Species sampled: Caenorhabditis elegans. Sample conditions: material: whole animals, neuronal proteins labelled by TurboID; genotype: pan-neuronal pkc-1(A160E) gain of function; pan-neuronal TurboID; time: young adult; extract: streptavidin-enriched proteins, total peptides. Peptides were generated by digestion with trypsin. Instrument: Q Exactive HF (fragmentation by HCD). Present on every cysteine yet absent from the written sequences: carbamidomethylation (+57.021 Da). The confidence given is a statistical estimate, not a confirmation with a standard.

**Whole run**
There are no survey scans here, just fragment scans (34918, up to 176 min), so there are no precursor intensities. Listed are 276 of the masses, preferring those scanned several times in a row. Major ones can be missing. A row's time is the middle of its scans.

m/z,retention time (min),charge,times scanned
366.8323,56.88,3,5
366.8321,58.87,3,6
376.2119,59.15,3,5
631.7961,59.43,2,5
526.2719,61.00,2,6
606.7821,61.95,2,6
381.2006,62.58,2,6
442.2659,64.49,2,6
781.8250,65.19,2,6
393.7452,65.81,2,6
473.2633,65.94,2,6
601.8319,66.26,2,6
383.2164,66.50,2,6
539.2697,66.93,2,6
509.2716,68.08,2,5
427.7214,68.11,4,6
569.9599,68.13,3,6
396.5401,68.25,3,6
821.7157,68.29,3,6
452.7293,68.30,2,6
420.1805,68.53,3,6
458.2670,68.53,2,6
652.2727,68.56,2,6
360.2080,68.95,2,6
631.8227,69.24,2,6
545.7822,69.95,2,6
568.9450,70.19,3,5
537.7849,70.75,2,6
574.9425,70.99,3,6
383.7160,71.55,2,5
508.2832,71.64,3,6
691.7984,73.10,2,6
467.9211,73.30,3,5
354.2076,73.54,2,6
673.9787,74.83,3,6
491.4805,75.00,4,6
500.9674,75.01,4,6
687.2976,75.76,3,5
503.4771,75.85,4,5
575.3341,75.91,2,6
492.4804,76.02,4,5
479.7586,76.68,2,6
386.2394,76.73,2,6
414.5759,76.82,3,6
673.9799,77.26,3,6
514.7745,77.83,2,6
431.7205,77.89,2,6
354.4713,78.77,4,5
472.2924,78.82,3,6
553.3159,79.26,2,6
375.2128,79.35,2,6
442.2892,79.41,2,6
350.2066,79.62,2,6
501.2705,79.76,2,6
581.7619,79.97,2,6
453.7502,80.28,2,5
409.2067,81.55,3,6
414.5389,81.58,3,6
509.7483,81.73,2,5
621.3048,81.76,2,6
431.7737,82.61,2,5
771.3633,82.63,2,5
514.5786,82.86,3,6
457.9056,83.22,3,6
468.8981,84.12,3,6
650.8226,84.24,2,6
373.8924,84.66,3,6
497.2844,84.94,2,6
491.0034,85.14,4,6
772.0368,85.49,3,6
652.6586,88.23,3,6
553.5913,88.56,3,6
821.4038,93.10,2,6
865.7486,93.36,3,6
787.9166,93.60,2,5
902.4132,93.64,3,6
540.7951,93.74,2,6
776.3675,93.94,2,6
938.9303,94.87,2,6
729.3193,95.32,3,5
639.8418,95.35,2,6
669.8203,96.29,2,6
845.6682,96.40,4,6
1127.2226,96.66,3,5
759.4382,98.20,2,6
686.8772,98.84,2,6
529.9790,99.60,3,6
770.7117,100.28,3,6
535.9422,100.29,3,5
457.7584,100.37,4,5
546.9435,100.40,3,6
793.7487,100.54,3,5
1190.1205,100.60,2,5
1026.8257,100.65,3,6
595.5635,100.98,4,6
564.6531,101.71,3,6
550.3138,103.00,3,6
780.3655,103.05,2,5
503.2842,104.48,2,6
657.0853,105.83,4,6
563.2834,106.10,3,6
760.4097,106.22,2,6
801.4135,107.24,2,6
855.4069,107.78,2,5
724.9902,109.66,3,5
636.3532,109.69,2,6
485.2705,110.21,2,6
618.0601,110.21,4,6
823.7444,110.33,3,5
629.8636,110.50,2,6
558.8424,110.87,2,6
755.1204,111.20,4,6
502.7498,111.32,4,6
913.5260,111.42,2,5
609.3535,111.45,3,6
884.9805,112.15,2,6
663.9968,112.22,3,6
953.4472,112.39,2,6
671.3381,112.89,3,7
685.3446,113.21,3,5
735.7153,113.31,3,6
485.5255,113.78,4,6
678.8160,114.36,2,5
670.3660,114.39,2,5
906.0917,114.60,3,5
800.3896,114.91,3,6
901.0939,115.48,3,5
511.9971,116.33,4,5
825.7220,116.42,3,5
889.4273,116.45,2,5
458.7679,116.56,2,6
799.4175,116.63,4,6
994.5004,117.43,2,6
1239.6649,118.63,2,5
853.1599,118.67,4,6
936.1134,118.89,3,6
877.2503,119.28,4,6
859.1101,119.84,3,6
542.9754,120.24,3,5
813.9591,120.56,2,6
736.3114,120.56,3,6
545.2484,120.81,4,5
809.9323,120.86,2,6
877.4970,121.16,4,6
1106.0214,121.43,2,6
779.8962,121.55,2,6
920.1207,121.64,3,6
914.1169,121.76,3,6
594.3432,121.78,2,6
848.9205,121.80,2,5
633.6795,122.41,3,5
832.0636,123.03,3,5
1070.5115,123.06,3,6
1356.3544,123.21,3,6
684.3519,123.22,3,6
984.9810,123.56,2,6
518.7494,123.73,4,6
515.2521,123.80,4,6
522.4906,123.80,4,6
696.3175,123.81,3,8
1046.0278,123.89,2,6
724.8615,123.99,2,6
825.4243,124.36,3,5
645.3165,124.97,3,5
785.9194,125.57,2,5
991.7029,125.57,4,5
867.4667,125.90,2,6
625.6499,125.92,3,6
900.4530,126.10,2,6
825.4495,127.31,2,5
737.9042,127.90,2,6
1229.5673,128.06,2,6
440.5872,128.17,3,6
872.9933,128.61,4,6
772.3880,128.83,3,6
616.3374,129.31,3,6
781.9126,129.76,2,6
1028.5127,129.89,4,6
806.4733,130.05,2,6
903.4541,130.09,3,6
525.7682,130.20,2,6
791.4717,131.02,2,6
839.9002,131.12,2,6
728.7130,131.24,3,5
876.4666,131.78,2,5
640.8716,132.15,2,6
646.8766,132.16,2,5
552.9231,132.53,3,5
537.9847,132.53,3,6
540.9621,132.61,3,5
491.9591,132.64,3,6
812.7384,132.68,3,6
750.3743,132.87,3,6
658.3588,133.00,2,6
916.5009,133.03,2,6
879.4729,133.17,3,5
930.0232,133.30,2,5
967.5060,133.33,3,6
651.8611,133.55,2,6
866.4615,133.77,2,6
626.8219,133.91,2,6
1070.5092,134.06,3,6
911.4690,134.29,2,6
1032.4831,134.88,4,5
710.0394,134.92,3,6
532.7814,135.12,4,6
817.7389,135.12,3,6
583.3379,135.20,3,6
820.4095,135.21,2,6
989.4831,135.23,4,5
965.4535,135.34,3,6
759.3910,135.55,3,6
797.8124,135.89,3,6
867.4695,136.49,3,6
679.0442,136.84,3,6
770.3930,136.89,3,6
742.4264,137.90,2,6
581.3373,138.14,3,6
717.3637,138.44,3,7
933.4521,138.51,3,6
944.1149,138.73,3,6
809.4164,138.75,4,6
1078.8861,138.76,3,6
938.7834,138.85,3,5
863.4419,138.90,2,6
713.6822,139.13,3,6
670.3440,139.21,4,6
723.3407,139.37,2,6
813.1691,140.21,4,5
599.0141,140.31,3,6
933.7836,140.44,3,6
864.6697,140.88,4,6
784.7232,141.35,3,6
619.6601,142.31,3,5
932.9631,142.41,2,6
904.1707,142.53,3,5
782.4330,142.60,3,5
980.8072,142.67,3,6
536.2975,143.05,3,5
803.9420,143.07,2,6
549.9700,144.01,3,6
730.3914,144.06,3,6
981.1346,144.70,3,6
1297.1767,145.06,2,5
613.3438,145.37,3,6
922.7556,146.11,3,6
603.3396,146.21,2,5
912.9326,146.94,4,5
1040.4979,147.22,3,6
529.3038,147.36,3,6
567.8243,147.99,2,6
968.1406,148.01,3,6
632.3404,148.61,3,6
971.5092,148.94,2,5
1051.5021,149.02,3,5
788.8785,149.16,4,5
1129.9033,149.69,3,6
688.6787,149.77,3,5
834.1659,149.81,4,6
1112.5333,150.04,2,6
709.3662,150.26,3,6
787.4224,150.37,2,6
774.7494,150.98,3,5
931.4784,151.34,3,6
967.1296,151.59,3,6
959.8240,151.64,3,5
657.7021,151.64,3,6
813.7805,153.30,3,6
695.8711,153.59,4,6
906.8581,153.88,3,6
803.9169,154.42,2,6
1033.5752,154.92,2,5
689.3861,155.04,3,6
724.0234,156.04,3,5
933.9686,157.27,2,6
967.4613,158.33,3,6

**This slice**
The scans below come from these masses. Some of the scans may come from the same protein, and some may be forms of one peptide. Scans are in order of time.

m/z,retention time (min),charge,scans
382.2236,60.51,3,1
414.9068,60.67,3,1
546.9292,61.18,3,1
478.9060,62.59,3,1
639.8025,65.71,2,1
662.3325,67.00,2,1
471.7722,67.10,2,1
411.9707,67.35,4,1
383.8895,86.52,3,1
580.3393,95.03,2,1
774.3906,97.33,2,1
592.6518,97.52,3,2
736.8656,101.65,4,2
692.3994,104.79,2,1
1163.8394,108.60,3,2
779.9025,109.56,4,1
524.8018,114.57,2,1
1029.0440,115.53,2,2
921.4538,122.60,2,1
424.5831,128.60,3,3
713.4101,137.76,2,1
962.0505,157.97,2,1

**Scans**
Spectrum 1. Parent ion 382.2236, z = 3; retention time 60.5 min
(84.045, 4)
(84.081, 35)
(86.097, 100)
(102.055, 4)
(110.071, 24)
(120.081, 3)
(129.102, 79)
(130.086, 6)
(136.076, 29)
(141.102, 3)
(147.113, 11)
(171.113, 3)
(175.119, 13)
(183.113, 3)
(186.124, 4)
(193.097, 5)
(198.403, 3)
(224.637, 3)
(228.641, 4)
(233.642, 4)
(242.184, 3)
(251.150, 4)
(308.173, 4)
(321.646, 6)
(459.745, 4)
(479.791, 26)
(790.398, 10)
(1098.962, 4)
Likeliest peptide: no peptide assigned

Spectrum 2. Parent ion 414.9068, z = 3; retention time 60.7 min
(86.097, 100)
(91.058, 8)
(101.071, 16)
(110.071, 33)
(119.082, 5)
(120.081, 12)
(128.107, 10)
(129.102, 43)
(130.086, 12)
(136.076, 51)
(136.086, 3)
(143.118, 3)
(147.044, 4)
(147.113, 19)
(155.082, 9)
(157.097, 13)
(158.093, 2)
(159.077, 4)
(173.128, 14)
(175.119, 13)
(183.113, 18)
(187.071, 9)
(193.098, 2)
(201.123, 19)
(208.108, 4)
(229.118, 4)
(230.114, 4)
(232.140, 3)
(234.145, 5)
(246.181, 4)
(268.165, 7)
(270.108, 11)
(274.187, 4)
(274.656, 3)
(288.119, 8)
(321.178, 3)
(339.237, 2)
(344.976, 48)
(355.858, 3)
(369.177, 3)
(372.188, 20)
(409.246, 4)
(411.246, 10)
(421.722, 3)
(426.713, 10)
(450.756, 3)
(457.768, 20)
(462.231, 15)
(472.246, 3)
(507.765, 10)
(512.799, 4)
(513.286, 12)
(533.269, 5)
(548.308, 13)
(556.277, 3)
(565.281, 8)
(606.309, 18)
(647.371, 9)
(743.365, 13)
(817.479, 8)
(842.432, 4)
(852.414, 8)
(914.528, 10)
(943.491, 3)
Likeliest peptide: VTQPGLVHHVR (prob. 0.99)
Assignments: 175.119 y1 +R, 274.187 y2 +V, 411.246 y3 +H, 548.308 y4 +H, 274.656 y4++, 647.371 y5 +V, 817.479 y7 +GL, 409.246 y7++, 914.528 y8 +P, 457.768 y8++, 201.123 b2 +VT, 158.093 y1-NH3, 513.286 y9-NH3++, 183.113 b2-H2O, 173.128 a2, 268.165 int. PGL, 86.097 Imm-L/I, 101.071 Imm-Q, 110.071 Imm-H
Likely interfering peptide: LDATVHGEVSSK (3+), giving 147.113 y1, 229.118 b2, 234.145 y2, 321.178 y3, 606.309 y6, 743.365 y7, 842.432 y8, 943.491 y9

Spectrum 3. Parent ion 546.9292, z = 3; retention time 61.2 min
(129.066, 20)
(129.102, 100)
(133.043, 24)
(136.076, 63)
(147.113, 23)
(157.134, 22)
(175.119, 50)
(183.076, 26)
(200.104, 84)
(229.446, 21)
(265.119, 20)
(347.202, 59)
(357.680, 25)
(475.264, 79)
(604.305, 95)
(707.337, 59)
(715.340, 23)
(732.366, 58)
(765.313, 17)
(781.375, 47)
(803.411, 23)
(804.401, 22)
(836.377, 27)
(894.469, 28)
Likeliest peptide: KSFTQDEAQEQATR (prob. 0.99)
Assignments: 175.119 y1 +R, 347.202 y3 +AT, 475.264 y4 +Q, 604.305 y5 +E, 732.366 y6 +Q, 803.411 y7 +A, 707.337 b6, 836.377 b7 +E, 715.340 y6-NH3, 357.680 y6-H2O++, 200.104 int. AQ

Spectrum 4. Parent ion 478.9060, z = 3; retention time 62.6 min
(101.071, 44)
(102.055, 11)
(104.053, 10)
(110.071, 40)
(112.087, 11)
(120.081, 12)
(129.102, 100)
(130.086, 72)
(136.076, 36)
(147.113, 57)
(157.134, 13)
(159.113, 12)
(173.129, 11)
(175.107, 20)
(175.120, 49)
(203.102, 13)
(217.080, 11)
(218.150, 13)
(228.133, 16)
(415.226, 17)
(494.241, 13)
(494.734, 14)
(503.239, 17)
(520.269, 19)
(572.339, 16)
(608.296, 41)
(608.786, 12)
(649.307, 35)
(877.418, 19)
Likeliest peptide: TTQVQDIEGCKR (prob. 0.99)
Assignments: 175.120 y1 +R, 520.269 y4 +GCK, 649.307 y5 +E, 877.418 y7 +DI, 503.239 y8++ +Q, 203.102 b2 +TT, 494.241 y8-H2O++, 494.734 y8-NH3++, 608.296 y10-NH3++, 175.107 a2, 101.071 Imm-Q, 102.055 Imm-E, 112.087 Imm-R-NH3

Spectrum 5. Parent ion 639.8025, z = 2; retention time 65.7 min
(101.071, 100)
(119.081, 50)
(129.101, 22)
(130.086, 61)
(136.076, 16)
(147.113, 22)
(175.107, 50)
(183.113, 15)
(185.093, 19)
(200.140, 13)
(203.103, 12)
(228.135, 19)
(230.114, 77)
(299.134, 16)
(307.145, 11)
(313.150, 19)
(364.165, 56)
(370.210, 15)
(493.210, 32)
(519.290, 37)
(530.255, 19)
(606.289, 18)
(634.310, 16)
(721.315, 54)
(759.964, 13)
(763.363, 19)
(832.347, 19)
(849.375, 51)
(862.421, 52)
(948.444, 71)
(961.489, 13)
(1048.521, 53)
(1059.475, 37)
Compared with scan 4, this peptide measures about 156.11 Da lighter. Recurring here: scan 4's b2. Moved by the same mass: that scan's y4 to 364.165 (y3 here), y5 to 493.210 (y4 here), y7 to 721.315 (y6 here).
Likeliest peptide: TTQVQDIEGCK (prob. 0.99)
Assignments: 147.113 y1 +K, 307.145 y2 +C, 364.165 y3 +G, 493.210 y4 +E, 606.289 y5 +I, 721.315 y6 +D, 849.375 y7 +Q, 948.444 y8 +V, 203.103 b2 +TT, 129.101 y1-H2O, 130.086 y1-NH3, 832.347 y7-NH3, 1059.475 y9-NH3, 185.093 b2-H2O, 313.150 b3-H2O, 175.107 a2, 200.140 int. QV-CO, 228.135 int. QV, 230.114 int. TQ, 101.071 Imm-Q

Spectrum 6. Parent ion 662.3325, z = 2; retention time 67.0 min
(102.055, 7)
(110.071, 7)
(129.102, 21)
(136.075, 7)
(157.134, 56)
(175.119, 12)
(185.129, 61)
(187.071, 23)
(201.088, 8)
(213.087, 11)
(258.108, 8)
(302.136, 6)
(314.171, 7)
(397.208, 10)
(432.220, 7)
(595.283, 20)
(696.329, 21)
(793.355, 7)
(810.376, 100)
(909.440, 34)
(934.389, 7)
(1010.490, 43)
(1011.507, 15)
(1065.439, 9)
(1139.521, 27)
Likeliest peptide: LAETVNTYQER (prob. 0.99)
Assignments: 175.119 y1 +R, 432.220 y3 +QE, 595.283 y4 +Y, 696.329 y5 +T, 810.376 y6 +N, 909.440 y7 +V, 1010.490 y8 +T, 1139.521 y9 +E, 185.129 b2 +LA, 314.171 b3 +E, 793.355 y6-NH3, 397.208 b4-H2O, 157.134 a2, 201.088 int. AE, 258.108 int. QE, 302.136 int. AET, 102.055 Imm-E, 136.075 Imm-Y

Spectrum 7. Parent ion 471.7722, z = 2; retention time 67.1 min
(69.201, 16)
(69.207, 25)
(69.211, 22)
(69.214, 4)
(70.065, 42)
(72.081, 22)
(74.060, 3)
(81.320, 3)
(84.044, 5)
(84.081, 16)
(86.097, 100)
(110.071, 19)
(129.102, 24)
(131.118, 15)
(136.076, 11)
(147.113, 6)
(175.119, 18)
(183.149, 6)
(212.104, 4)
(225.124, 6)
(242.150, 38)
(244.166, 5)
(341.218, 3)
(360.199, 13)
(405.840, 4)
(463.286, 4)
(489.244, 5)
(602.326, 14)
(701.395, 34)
Likeliest peptide: LQVIEGQR (prob. 0.99)
Assignments: 175.119 y1 +R, 360.199 y3 +GQ, 489.244 y4 +E, 602.326 y5 +I, 701.395 y6 +V, 242.150 b2 +LQ, 341.218 b3 +V, 225.124 b2-NH3, 72.081 Imm-V, 84.044 Imm-E-H2O, 86.097 Imm-L/I

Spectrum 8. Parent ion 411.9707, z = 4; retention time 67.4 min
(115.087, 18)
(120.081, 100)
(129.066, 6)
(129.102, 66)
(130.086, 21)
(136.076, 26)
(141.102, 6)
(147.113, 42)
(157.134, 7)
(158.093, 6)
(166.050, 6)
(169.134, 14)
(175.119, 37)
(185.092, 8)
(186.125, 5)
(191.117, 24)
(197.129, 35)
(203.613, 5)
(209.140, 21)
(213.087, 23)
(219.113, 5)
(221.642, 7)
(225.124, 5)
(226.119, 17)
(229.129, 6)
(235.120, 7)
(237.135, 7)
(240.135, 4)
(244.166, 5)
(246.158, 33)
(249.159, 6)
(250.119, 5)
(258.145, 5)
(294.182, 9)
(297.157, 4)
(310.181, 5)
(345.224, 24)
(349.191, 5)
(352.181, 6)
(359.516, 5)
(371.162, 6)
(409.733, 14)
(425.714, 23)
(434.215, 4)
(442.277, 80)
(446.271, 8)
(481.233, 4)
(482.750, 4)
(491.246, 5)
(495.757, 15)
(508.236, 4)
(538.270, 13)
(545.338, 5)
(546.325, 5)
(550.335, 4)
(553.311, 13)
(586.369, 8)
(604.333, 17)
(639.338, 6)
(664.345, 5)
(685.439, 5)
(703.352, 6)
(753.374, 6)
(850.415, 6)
Likeliest peptide: unidentified

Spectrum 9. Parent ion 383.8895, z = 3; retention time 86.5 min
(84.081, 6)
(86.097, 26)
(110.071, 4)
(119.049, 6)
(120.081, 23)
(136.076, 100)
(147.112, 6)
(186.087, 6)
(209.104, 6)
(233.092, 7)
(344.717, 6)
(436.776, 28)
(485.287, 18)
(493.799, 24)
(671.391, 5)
Likeliest peptide: YNALFIRPR (prob. 0.90)
Assignments: 344.717 y5++, 436.776 y7++ +AL, 493.799 y8++ +N, 671.391 y5-NH3, 485.287 y8-NH3++, 186.087 int. NA, 86.097 Imm-L/I, 120.081 Imm-F, 136.076 Imm-Y

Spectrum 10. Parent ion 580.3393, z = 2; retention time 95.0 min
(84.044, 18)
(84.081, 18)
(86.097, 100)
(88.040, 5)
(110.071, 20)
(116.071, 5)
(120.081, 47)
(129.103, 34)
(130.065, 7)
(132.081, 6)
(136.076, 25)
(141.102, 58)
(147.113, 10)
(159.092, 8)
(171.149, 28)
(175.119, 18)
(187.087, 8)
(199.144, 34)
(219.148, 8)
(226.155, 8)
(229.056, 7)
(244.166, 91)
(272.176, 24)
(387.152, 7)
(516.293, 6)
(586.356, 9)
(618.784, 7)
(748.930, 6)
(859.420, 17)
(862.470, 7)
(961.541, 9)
Likeliest peptide: VVVFEPATGLK (prob. 0.90)
Assignments: 147.113 y1 +K, 586.356 y6, 862.470 y8 +FE, 961.541 y9 +V, 199.144 b2 +VV, 129.103 y1-H2O, 171.149 a2, 84.044 Imm-E-H2O, 84.081 Imm-K-NH3, 86.097 Imm-L/I, 120.081 Imm-F

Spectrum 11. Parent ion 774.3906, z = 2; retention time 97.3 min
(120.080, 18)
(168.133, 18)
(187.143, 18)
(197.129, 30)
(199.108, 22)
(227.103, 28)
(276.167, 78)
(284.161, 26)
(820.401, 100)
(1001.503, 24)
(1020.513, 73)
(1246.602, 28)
Likeliest peptide: LTSPESLGLMQDTR (prob. 0.90)
Assignments: 276.167 y2 +TR, 820.401 y7, 1020.513 y9 +SL, 1246.602 y11 +PE, 197.129 b2-H2O, 284.161 b3-H2O, 187.143 a2, 199.108 int. PE-CO, 227.103 int. PE

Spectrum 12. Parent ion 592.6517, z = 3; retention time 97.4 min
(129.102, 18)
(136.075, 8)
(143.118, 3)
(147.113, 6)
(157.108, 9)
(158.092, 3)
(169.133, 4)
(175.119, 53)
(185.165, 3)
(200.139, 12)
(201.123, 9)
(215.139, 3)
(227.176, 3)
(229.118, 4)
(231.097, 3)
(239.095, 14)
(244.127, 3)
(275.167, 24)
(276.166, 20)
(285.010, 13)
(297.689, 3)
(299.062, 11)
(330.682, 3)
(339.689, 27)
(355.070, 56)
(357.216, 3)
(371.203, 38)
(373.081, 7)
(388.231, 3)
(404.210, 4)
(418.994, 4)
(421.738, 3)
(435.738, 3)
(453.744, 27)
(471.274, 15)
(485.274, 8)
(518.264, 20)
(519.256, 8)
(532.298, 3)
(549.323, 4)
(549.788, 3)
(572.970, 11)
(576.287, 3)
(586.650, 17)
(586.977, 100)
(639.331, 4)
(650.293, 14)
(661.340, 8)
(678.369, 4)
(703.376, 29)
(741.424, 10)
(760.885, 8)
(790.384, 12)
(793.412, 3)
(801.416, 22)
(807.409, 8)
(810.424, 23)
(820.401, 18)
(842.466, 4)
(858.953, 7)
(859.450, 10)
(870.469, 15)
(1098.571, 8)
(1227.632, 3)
Likeliest peptide: VKLTSPESLGLMQDTR picked at isotope +1 (prob. 0.75) / something else (prob. 0.25)
Assignments: 175.119 y1 +R, 276.166 y2 +T, 519.256 y4 +QD, 650.293 y5 +M, 820.401 y7 +GL, 842.466 b8, 421.738 b8++, 157.108 y1-H2O, 158.092 y1-NH3, 586.650 prec-NH3+++

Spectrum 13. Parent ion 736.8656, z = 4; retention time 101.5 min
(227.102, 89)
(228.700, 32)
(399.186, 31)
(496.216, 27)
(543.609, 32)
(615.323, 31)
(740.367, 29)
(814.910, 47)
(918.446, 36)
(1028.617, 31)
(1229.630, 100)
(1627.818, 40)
Likeliest peptide: ALAPEMNPVDAHAPTEAPTLEDEIKER (prob. 0.60) / something else (prob. 0.40)
Assignments: 918.446 y7, 1229.630 y10 +PTL, 615.323 y10++, 1627.818 y14, 399.186 int. APTE

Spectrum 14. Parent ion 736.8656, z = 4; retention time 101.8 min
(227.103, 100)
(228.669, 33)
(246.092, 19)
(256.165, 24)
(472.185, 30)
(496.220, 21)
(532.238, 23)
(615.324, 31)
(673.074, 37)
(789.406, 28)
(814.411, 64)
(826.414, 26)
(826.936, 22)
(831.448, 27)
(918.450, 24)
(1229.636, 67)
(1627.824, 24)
Likeliest peptide: ALAPEMNPVDAHAPTEAPTLEDEIKER (prob. 0.60) / something else (prob. 0.40)
Assignments: 789.406 y6, 918.450 y7 +E, 1229.636 y10 +PTL, 615.324 y10++, 1627.824 y14, 814.411 y14++, 673.074 y24++++, 256.165 b3 +ALA, 227.103 int. PE, 246.092 int. MN, 472.185 int. PEMN

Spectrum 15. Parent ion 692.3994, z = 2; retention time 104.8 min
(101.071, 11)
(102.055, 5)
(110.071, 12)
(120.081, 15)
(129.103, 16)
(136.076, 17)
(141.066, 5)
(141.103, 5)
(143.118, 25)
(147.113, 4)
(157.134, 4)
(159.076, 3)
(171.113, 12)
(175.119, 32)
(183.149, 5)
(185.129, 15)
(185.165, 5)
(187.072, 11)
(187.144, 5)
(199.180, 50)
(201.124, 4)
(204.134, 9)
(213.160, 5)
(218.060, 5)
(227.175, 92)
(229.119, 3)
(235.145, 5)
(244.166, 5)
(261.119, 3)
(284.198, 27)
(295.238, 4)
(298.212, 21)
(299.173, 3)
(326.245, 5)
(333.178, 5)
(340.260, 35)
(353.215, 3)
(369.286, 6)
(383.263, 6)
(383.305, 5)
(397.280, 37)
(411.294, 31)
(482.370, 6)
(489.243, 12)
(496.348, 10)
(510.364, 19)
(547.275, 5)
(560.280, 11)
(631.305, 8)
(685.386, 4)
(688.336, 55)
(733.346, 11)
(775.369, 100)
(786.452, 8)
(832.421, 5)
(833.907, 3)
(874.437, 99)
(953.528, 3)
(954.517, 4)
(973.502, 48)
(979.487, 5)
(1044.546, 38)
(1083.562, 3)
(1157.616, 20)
Likeliest peptide: LLLAVVSGAAAQDR (prob. 0.99)
Assignments: 175.119 y1 +R, 489.243 y4 +AQD, 560.280 y5 +A, 631.305 y6 +A, 688.336 y7 +G, 775.369 y8 +S, 874.437 y9 +V, 973.502 y10 +V, 1044.546 y11 +A, 1157.616 y12 +L, 227.175 b2 +LL, 340.260 b3 +L, 411.294 b4 +A, 510.364 b5 +V, 199.180 a2, 482.370 a5, 143.118 int. AV-CO, 157.134 int. LA-CO, 171.113 int. AV, 185.129 int. LA, 284.198 int. LAV, 298.212 int. LLA, 383.263 int. LAVV, 397.280 int. LLAV, 101.071 Imm-Q
Likely interfering peptide: GEGCFVWDVEGK (2+), giving 147.113 y1, 187.072 b2, 204.134 y2, 333.178 y3, 547.275 y5, 733.346 y6, 832.421 y7, 979.487 y8

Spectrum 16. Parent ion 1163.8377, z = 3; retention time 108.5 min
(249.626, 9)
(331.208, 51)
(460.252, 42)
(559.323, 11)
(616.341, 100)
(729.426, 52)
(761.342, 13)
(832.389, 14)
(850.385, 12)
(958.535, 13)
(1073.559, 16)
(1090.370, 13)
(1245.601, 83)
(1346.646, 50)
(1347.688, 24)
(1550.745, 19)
Likeliest peptide: FGSSDATLAGGVDECDNNEGFTGDDTQLGVEGVR (prob. 0.90)
Assignments: 331.208 y3 +GVR, 460.252 y4 +E, 559.323 y5 +V, 616.341 y6 +G, 729.426 y7 +L, 958.535 y9 +TQ, 1073.559 y10 +D, 1245.601 y12 +GD, 1346.646 y13 +T, 1550.745 y15 +GF, 850.385 b9, 761.342 b8-H2O, 832.389 b9-H2O

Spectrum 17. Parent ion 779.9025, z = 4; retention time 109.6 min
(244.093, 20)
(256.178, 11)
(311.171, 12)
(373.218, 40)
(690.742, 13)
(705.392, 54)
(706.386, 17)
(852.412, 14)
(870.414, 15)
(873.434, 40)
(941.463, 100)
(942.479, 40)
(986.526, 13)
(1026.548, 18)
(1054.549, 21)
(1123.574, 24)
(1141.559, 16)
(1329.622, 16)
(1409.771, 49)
Likeliest peptide: RVPLDSDSAISFSSSSAPVNLIGEDAKPTR (prob. 0.90)
Assignments: 373.218 y3 +PTR, 873.434 y8, 986.526 y9 +I, 1409.771 y13, 705.392 y13++, 256.178 b2 +RV, 870.414 b8, 941.463 b9 +A, 1054.549 b10 +I, 852.412 b8-H2O, 1123.574 b11-H2O, 1026.548 a10, 311.171 int. PVN

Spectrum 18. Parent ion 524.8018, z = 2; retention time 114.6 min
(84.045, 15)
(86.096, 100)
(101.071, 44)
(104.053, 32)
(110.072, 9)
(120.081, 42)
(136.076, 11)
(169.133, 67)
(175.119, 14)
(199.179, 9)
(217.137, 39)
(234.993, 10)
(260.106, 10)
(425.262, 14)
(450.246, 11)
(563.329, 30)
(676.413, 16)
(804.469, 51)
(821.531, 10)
Likeliest peptide: LMQILQFR (prob. 0.99)
Assignments: 175.119 y1 +R, 450.246 y3 +QF, 563.329 y4 +L, 676.413 y5 +I, 804.469 y6 +Q, 217.137 a2, 260.106 int. MQ, 84.045 Imm-Q-NH3, 86.096 Imm-L/I, 101.071 Imm-Q, 104.053 Imm-M, 120.081 Imm-F

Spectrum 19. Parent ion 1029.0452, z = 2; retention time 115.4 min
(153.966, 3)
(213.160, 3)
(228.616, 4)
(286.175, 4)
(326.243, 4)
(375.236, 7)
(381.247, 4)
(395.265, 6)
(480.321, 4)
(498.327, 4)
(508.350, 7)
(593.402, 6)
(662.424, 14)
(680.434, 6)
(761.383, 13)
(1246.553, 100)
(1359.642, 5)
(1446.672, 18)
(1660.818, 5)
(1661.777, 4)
Likeliest peptide: VLLATLSIPEGSDSPSDLSR (prob. 0.90)
Assignments: 375.236 y3 +LSR, 761.383 y7, 1246.553 y12, 1359.642 y13 +I, 1446.672 y14 +S, 1660.818 y16 +TL, 213.160 b2 +VL, 326.243 b3 +L, 498.327 b5 +AT, 480.321 b5-H2O, 593.402 b6-H2O, 680.434 b7-H2O, 286.175 int. LAT

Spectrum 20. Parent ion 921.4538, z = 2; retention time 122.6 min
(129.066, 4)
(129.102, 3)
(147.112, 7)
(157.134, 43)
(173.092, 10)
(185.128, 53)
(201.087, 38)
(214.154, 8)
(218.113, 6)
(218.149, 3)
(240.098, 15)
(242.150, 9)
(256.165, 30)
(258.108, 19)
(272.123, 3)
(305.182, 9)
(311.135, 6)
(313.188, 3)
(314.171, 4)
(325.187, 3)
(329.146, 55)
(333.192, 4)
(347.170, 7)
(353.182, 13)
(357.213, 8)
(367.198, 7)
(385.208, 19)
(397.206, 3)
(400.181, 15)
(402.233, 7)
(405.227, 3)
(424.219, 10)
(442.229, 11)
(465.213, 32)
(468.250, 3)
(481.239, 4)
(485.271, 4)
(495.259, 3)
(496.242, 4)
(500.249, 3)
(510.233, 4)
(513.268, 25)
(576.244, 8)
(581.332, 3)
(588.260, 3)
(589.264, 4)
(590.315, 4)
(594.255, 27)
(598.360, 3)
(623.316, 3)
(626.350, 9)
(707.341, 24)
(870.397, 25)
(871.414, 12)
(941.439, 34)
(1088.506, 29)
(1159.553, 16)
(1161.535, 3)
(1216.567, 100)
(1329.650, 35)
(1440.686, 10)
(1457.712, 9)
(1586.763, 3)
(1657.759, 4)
Likeliest peptide: AIAEQIGAFAYLECSAK (prob. 0.90)
Assignments: 147.112 y1 +K, 218.149 y2 +A, 305.182 y3 +S, 465.213 y4 +C, 594.255 y5 +E, 707.341 y6 +L, 870.397 y7 +Y, 941.439 y8 +A, 1088.506 y9 +F, 1159.553 y10 +A, 1216.567 y11 +G, 1329.650 y12 +I, 1457.712 y13 +Q, 1586.763 y14 +E, 185.128 b2 +AI, 256.165 b3 +A, 385.208 b4 +E, 513.268 b5 +Q, 626.350 b6 +I, 129.102 y1-H2O, 576.244 y5-H2O, 1440.686 y13-NH3, 367.198 b4-H2O, 495.259 b5-H2O, 496.242 b5-NH3, 157.134 a2, 357.213 a4, 485.271 a5, 129.066 int. GA, 173.092 int. AE-CO, 201.087 int. AE, 214.154 int. QI-CO, 240.098 int. EQ-H2O, 242.150 int. QI, 258.108 int. EQ, 311.135 int. AEQ-H2O, 314.171 int. IAE, 329.146 int. AEQ, 347.170 int. GAFA, 442.229 int. IAEQ

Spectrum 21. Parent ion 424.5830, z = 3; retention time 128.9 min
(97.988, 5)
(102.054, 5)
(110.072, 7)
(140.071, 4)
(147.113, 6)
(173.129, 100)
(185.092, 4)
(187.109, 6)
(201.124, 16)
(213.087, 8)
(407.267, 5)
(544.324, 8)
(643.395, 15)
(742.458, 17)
Likeliest peptide: SLETVVVHFLK (prob. 0.99)
Assignments: 147.113 y1 +K, 407.267 y3 +FL, 544.324 y4 +H, 643.395 y5 +V, 742.458 y6 +V, 201.124 b2 +SL, 173.129 a2, 102.054 Imm-E, 110.072 Imm-H

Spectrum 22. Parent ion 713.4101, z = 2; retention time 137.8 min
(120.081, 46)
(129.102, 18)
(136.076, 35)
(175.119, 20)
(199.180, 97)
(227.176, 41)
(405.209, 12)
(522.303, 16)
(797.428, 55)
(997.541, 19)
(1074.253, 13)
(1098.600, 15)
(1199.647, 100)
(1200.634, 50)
Likeliest peptide: IITTSLFQTVFR (prob. 0.99)
Assignments: 175.119 y1 +R, 522.303 y4 +TVF, 797.428 y6 +FQ, 997.541 y8 +SL, 1098.600 y9 +T, 1199.647 y10 +T, 227.176 b2 +II, 199.180 a2, 120.081 Imm-F

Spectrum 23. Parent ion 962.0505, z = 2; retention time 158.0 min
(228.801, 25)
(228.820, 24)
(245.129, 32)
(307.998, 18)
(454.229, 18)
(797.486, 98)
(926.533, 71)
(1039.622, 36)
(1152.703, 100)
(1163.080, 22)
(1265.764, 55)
Likeliest peptide: FGPNELILLEPALLEVR (prob. 0.90)
Assignments: 797.486 y7, 926.533 y8 +E, 1039.622 y9 +L, 1152.703 y10 +L, 1265.764 y11 +I, 454.229 int. PNEL

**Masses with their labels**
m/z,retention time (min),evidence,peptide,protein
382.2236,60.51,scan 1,unlabelled,-
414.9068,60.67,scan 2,VTQPGLVHHVR,ucr-2.3
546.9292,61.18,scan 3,KSFTQDEAQEQATR,egl-45
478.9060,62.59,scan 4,TTQVQDIEGCKR,ucr-2.3
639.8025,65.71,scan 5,TTQVQDIEGCK,ucr-2.3
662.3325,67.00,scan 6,LAETVNTYQER,dhc-1
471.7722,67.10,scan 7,LQVIEGQR,egl-45
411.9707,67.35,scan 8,unlabelled,-
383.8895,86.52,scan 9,YNALFIRPR,dhc-1
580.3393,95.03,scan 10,VVVFEPATGLK,dhc-1
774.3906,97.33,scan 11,LTSPESLGLMQDTR,egl-45
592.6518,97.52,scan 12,VKLTSPESLGLMQDTR picked at isotope +1 (uncertain),"egl-45, if the peptide is right"
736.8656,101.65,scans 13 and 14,ALAPEMNPVDAHAPTEAPTLEDEIKER (uncertain),"dnc-4, if the peptide is right"
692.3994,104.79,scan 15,LLLAVVSGAAAQDR,egl-45
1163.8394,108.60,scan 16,FGSSDATLAGGVDECDNNEGFTGDDTQLGVEGVR,egl-45
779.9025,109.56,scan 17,RVPLDSDSAISFSSSSAPVNLIGEDAKPTR,dhc-1
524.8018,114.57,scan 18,LMQILQFR,dhc-1
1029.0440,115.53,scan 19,VLLATLSIPEGSDSPSDLSR,egl-45
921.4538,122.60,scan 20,AIAEQIGAFAYLECSAK,rho-1
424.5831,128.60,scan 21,SLETVVVHFLK,egl-45
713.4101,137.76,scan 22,IITTSLFQTVFR,dhc-1
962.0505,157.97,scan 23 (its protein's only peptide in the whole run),FGPNELILLEPALLEVR,R05D3.9/R05D3.10 (rests on one peptide)

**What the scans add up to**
- Scans 2, 4 and 5: 3 peptides of Peptidase M16 N-terminal domain-containing protein (ucr-2.3, Q9TZ33). These scans cover residues 57-67 and 342-353 of its 427 residues.
- Scans 3, 7, 11, 15, 16, 19 and 21: 7 peptides of Eukaryotic translation initiation factor 3 subunit A (egl-45, P34339). These scans cover residues 86-96, 128-141, 225-238, 317-350, 498-531 and 837-844 of its 1076 residues. Scan 12 may belong here too.
- Scans 6, 9, 10, 17, 18 and 22: 6 peptides of Dynein heavy chain, cytoplasmic (dhc-1, Q19020). These scans cover residues 459-466, 570-578, 815-825, 2323-2352, 3800-3811 and 4092-4102 of its 4568 residues.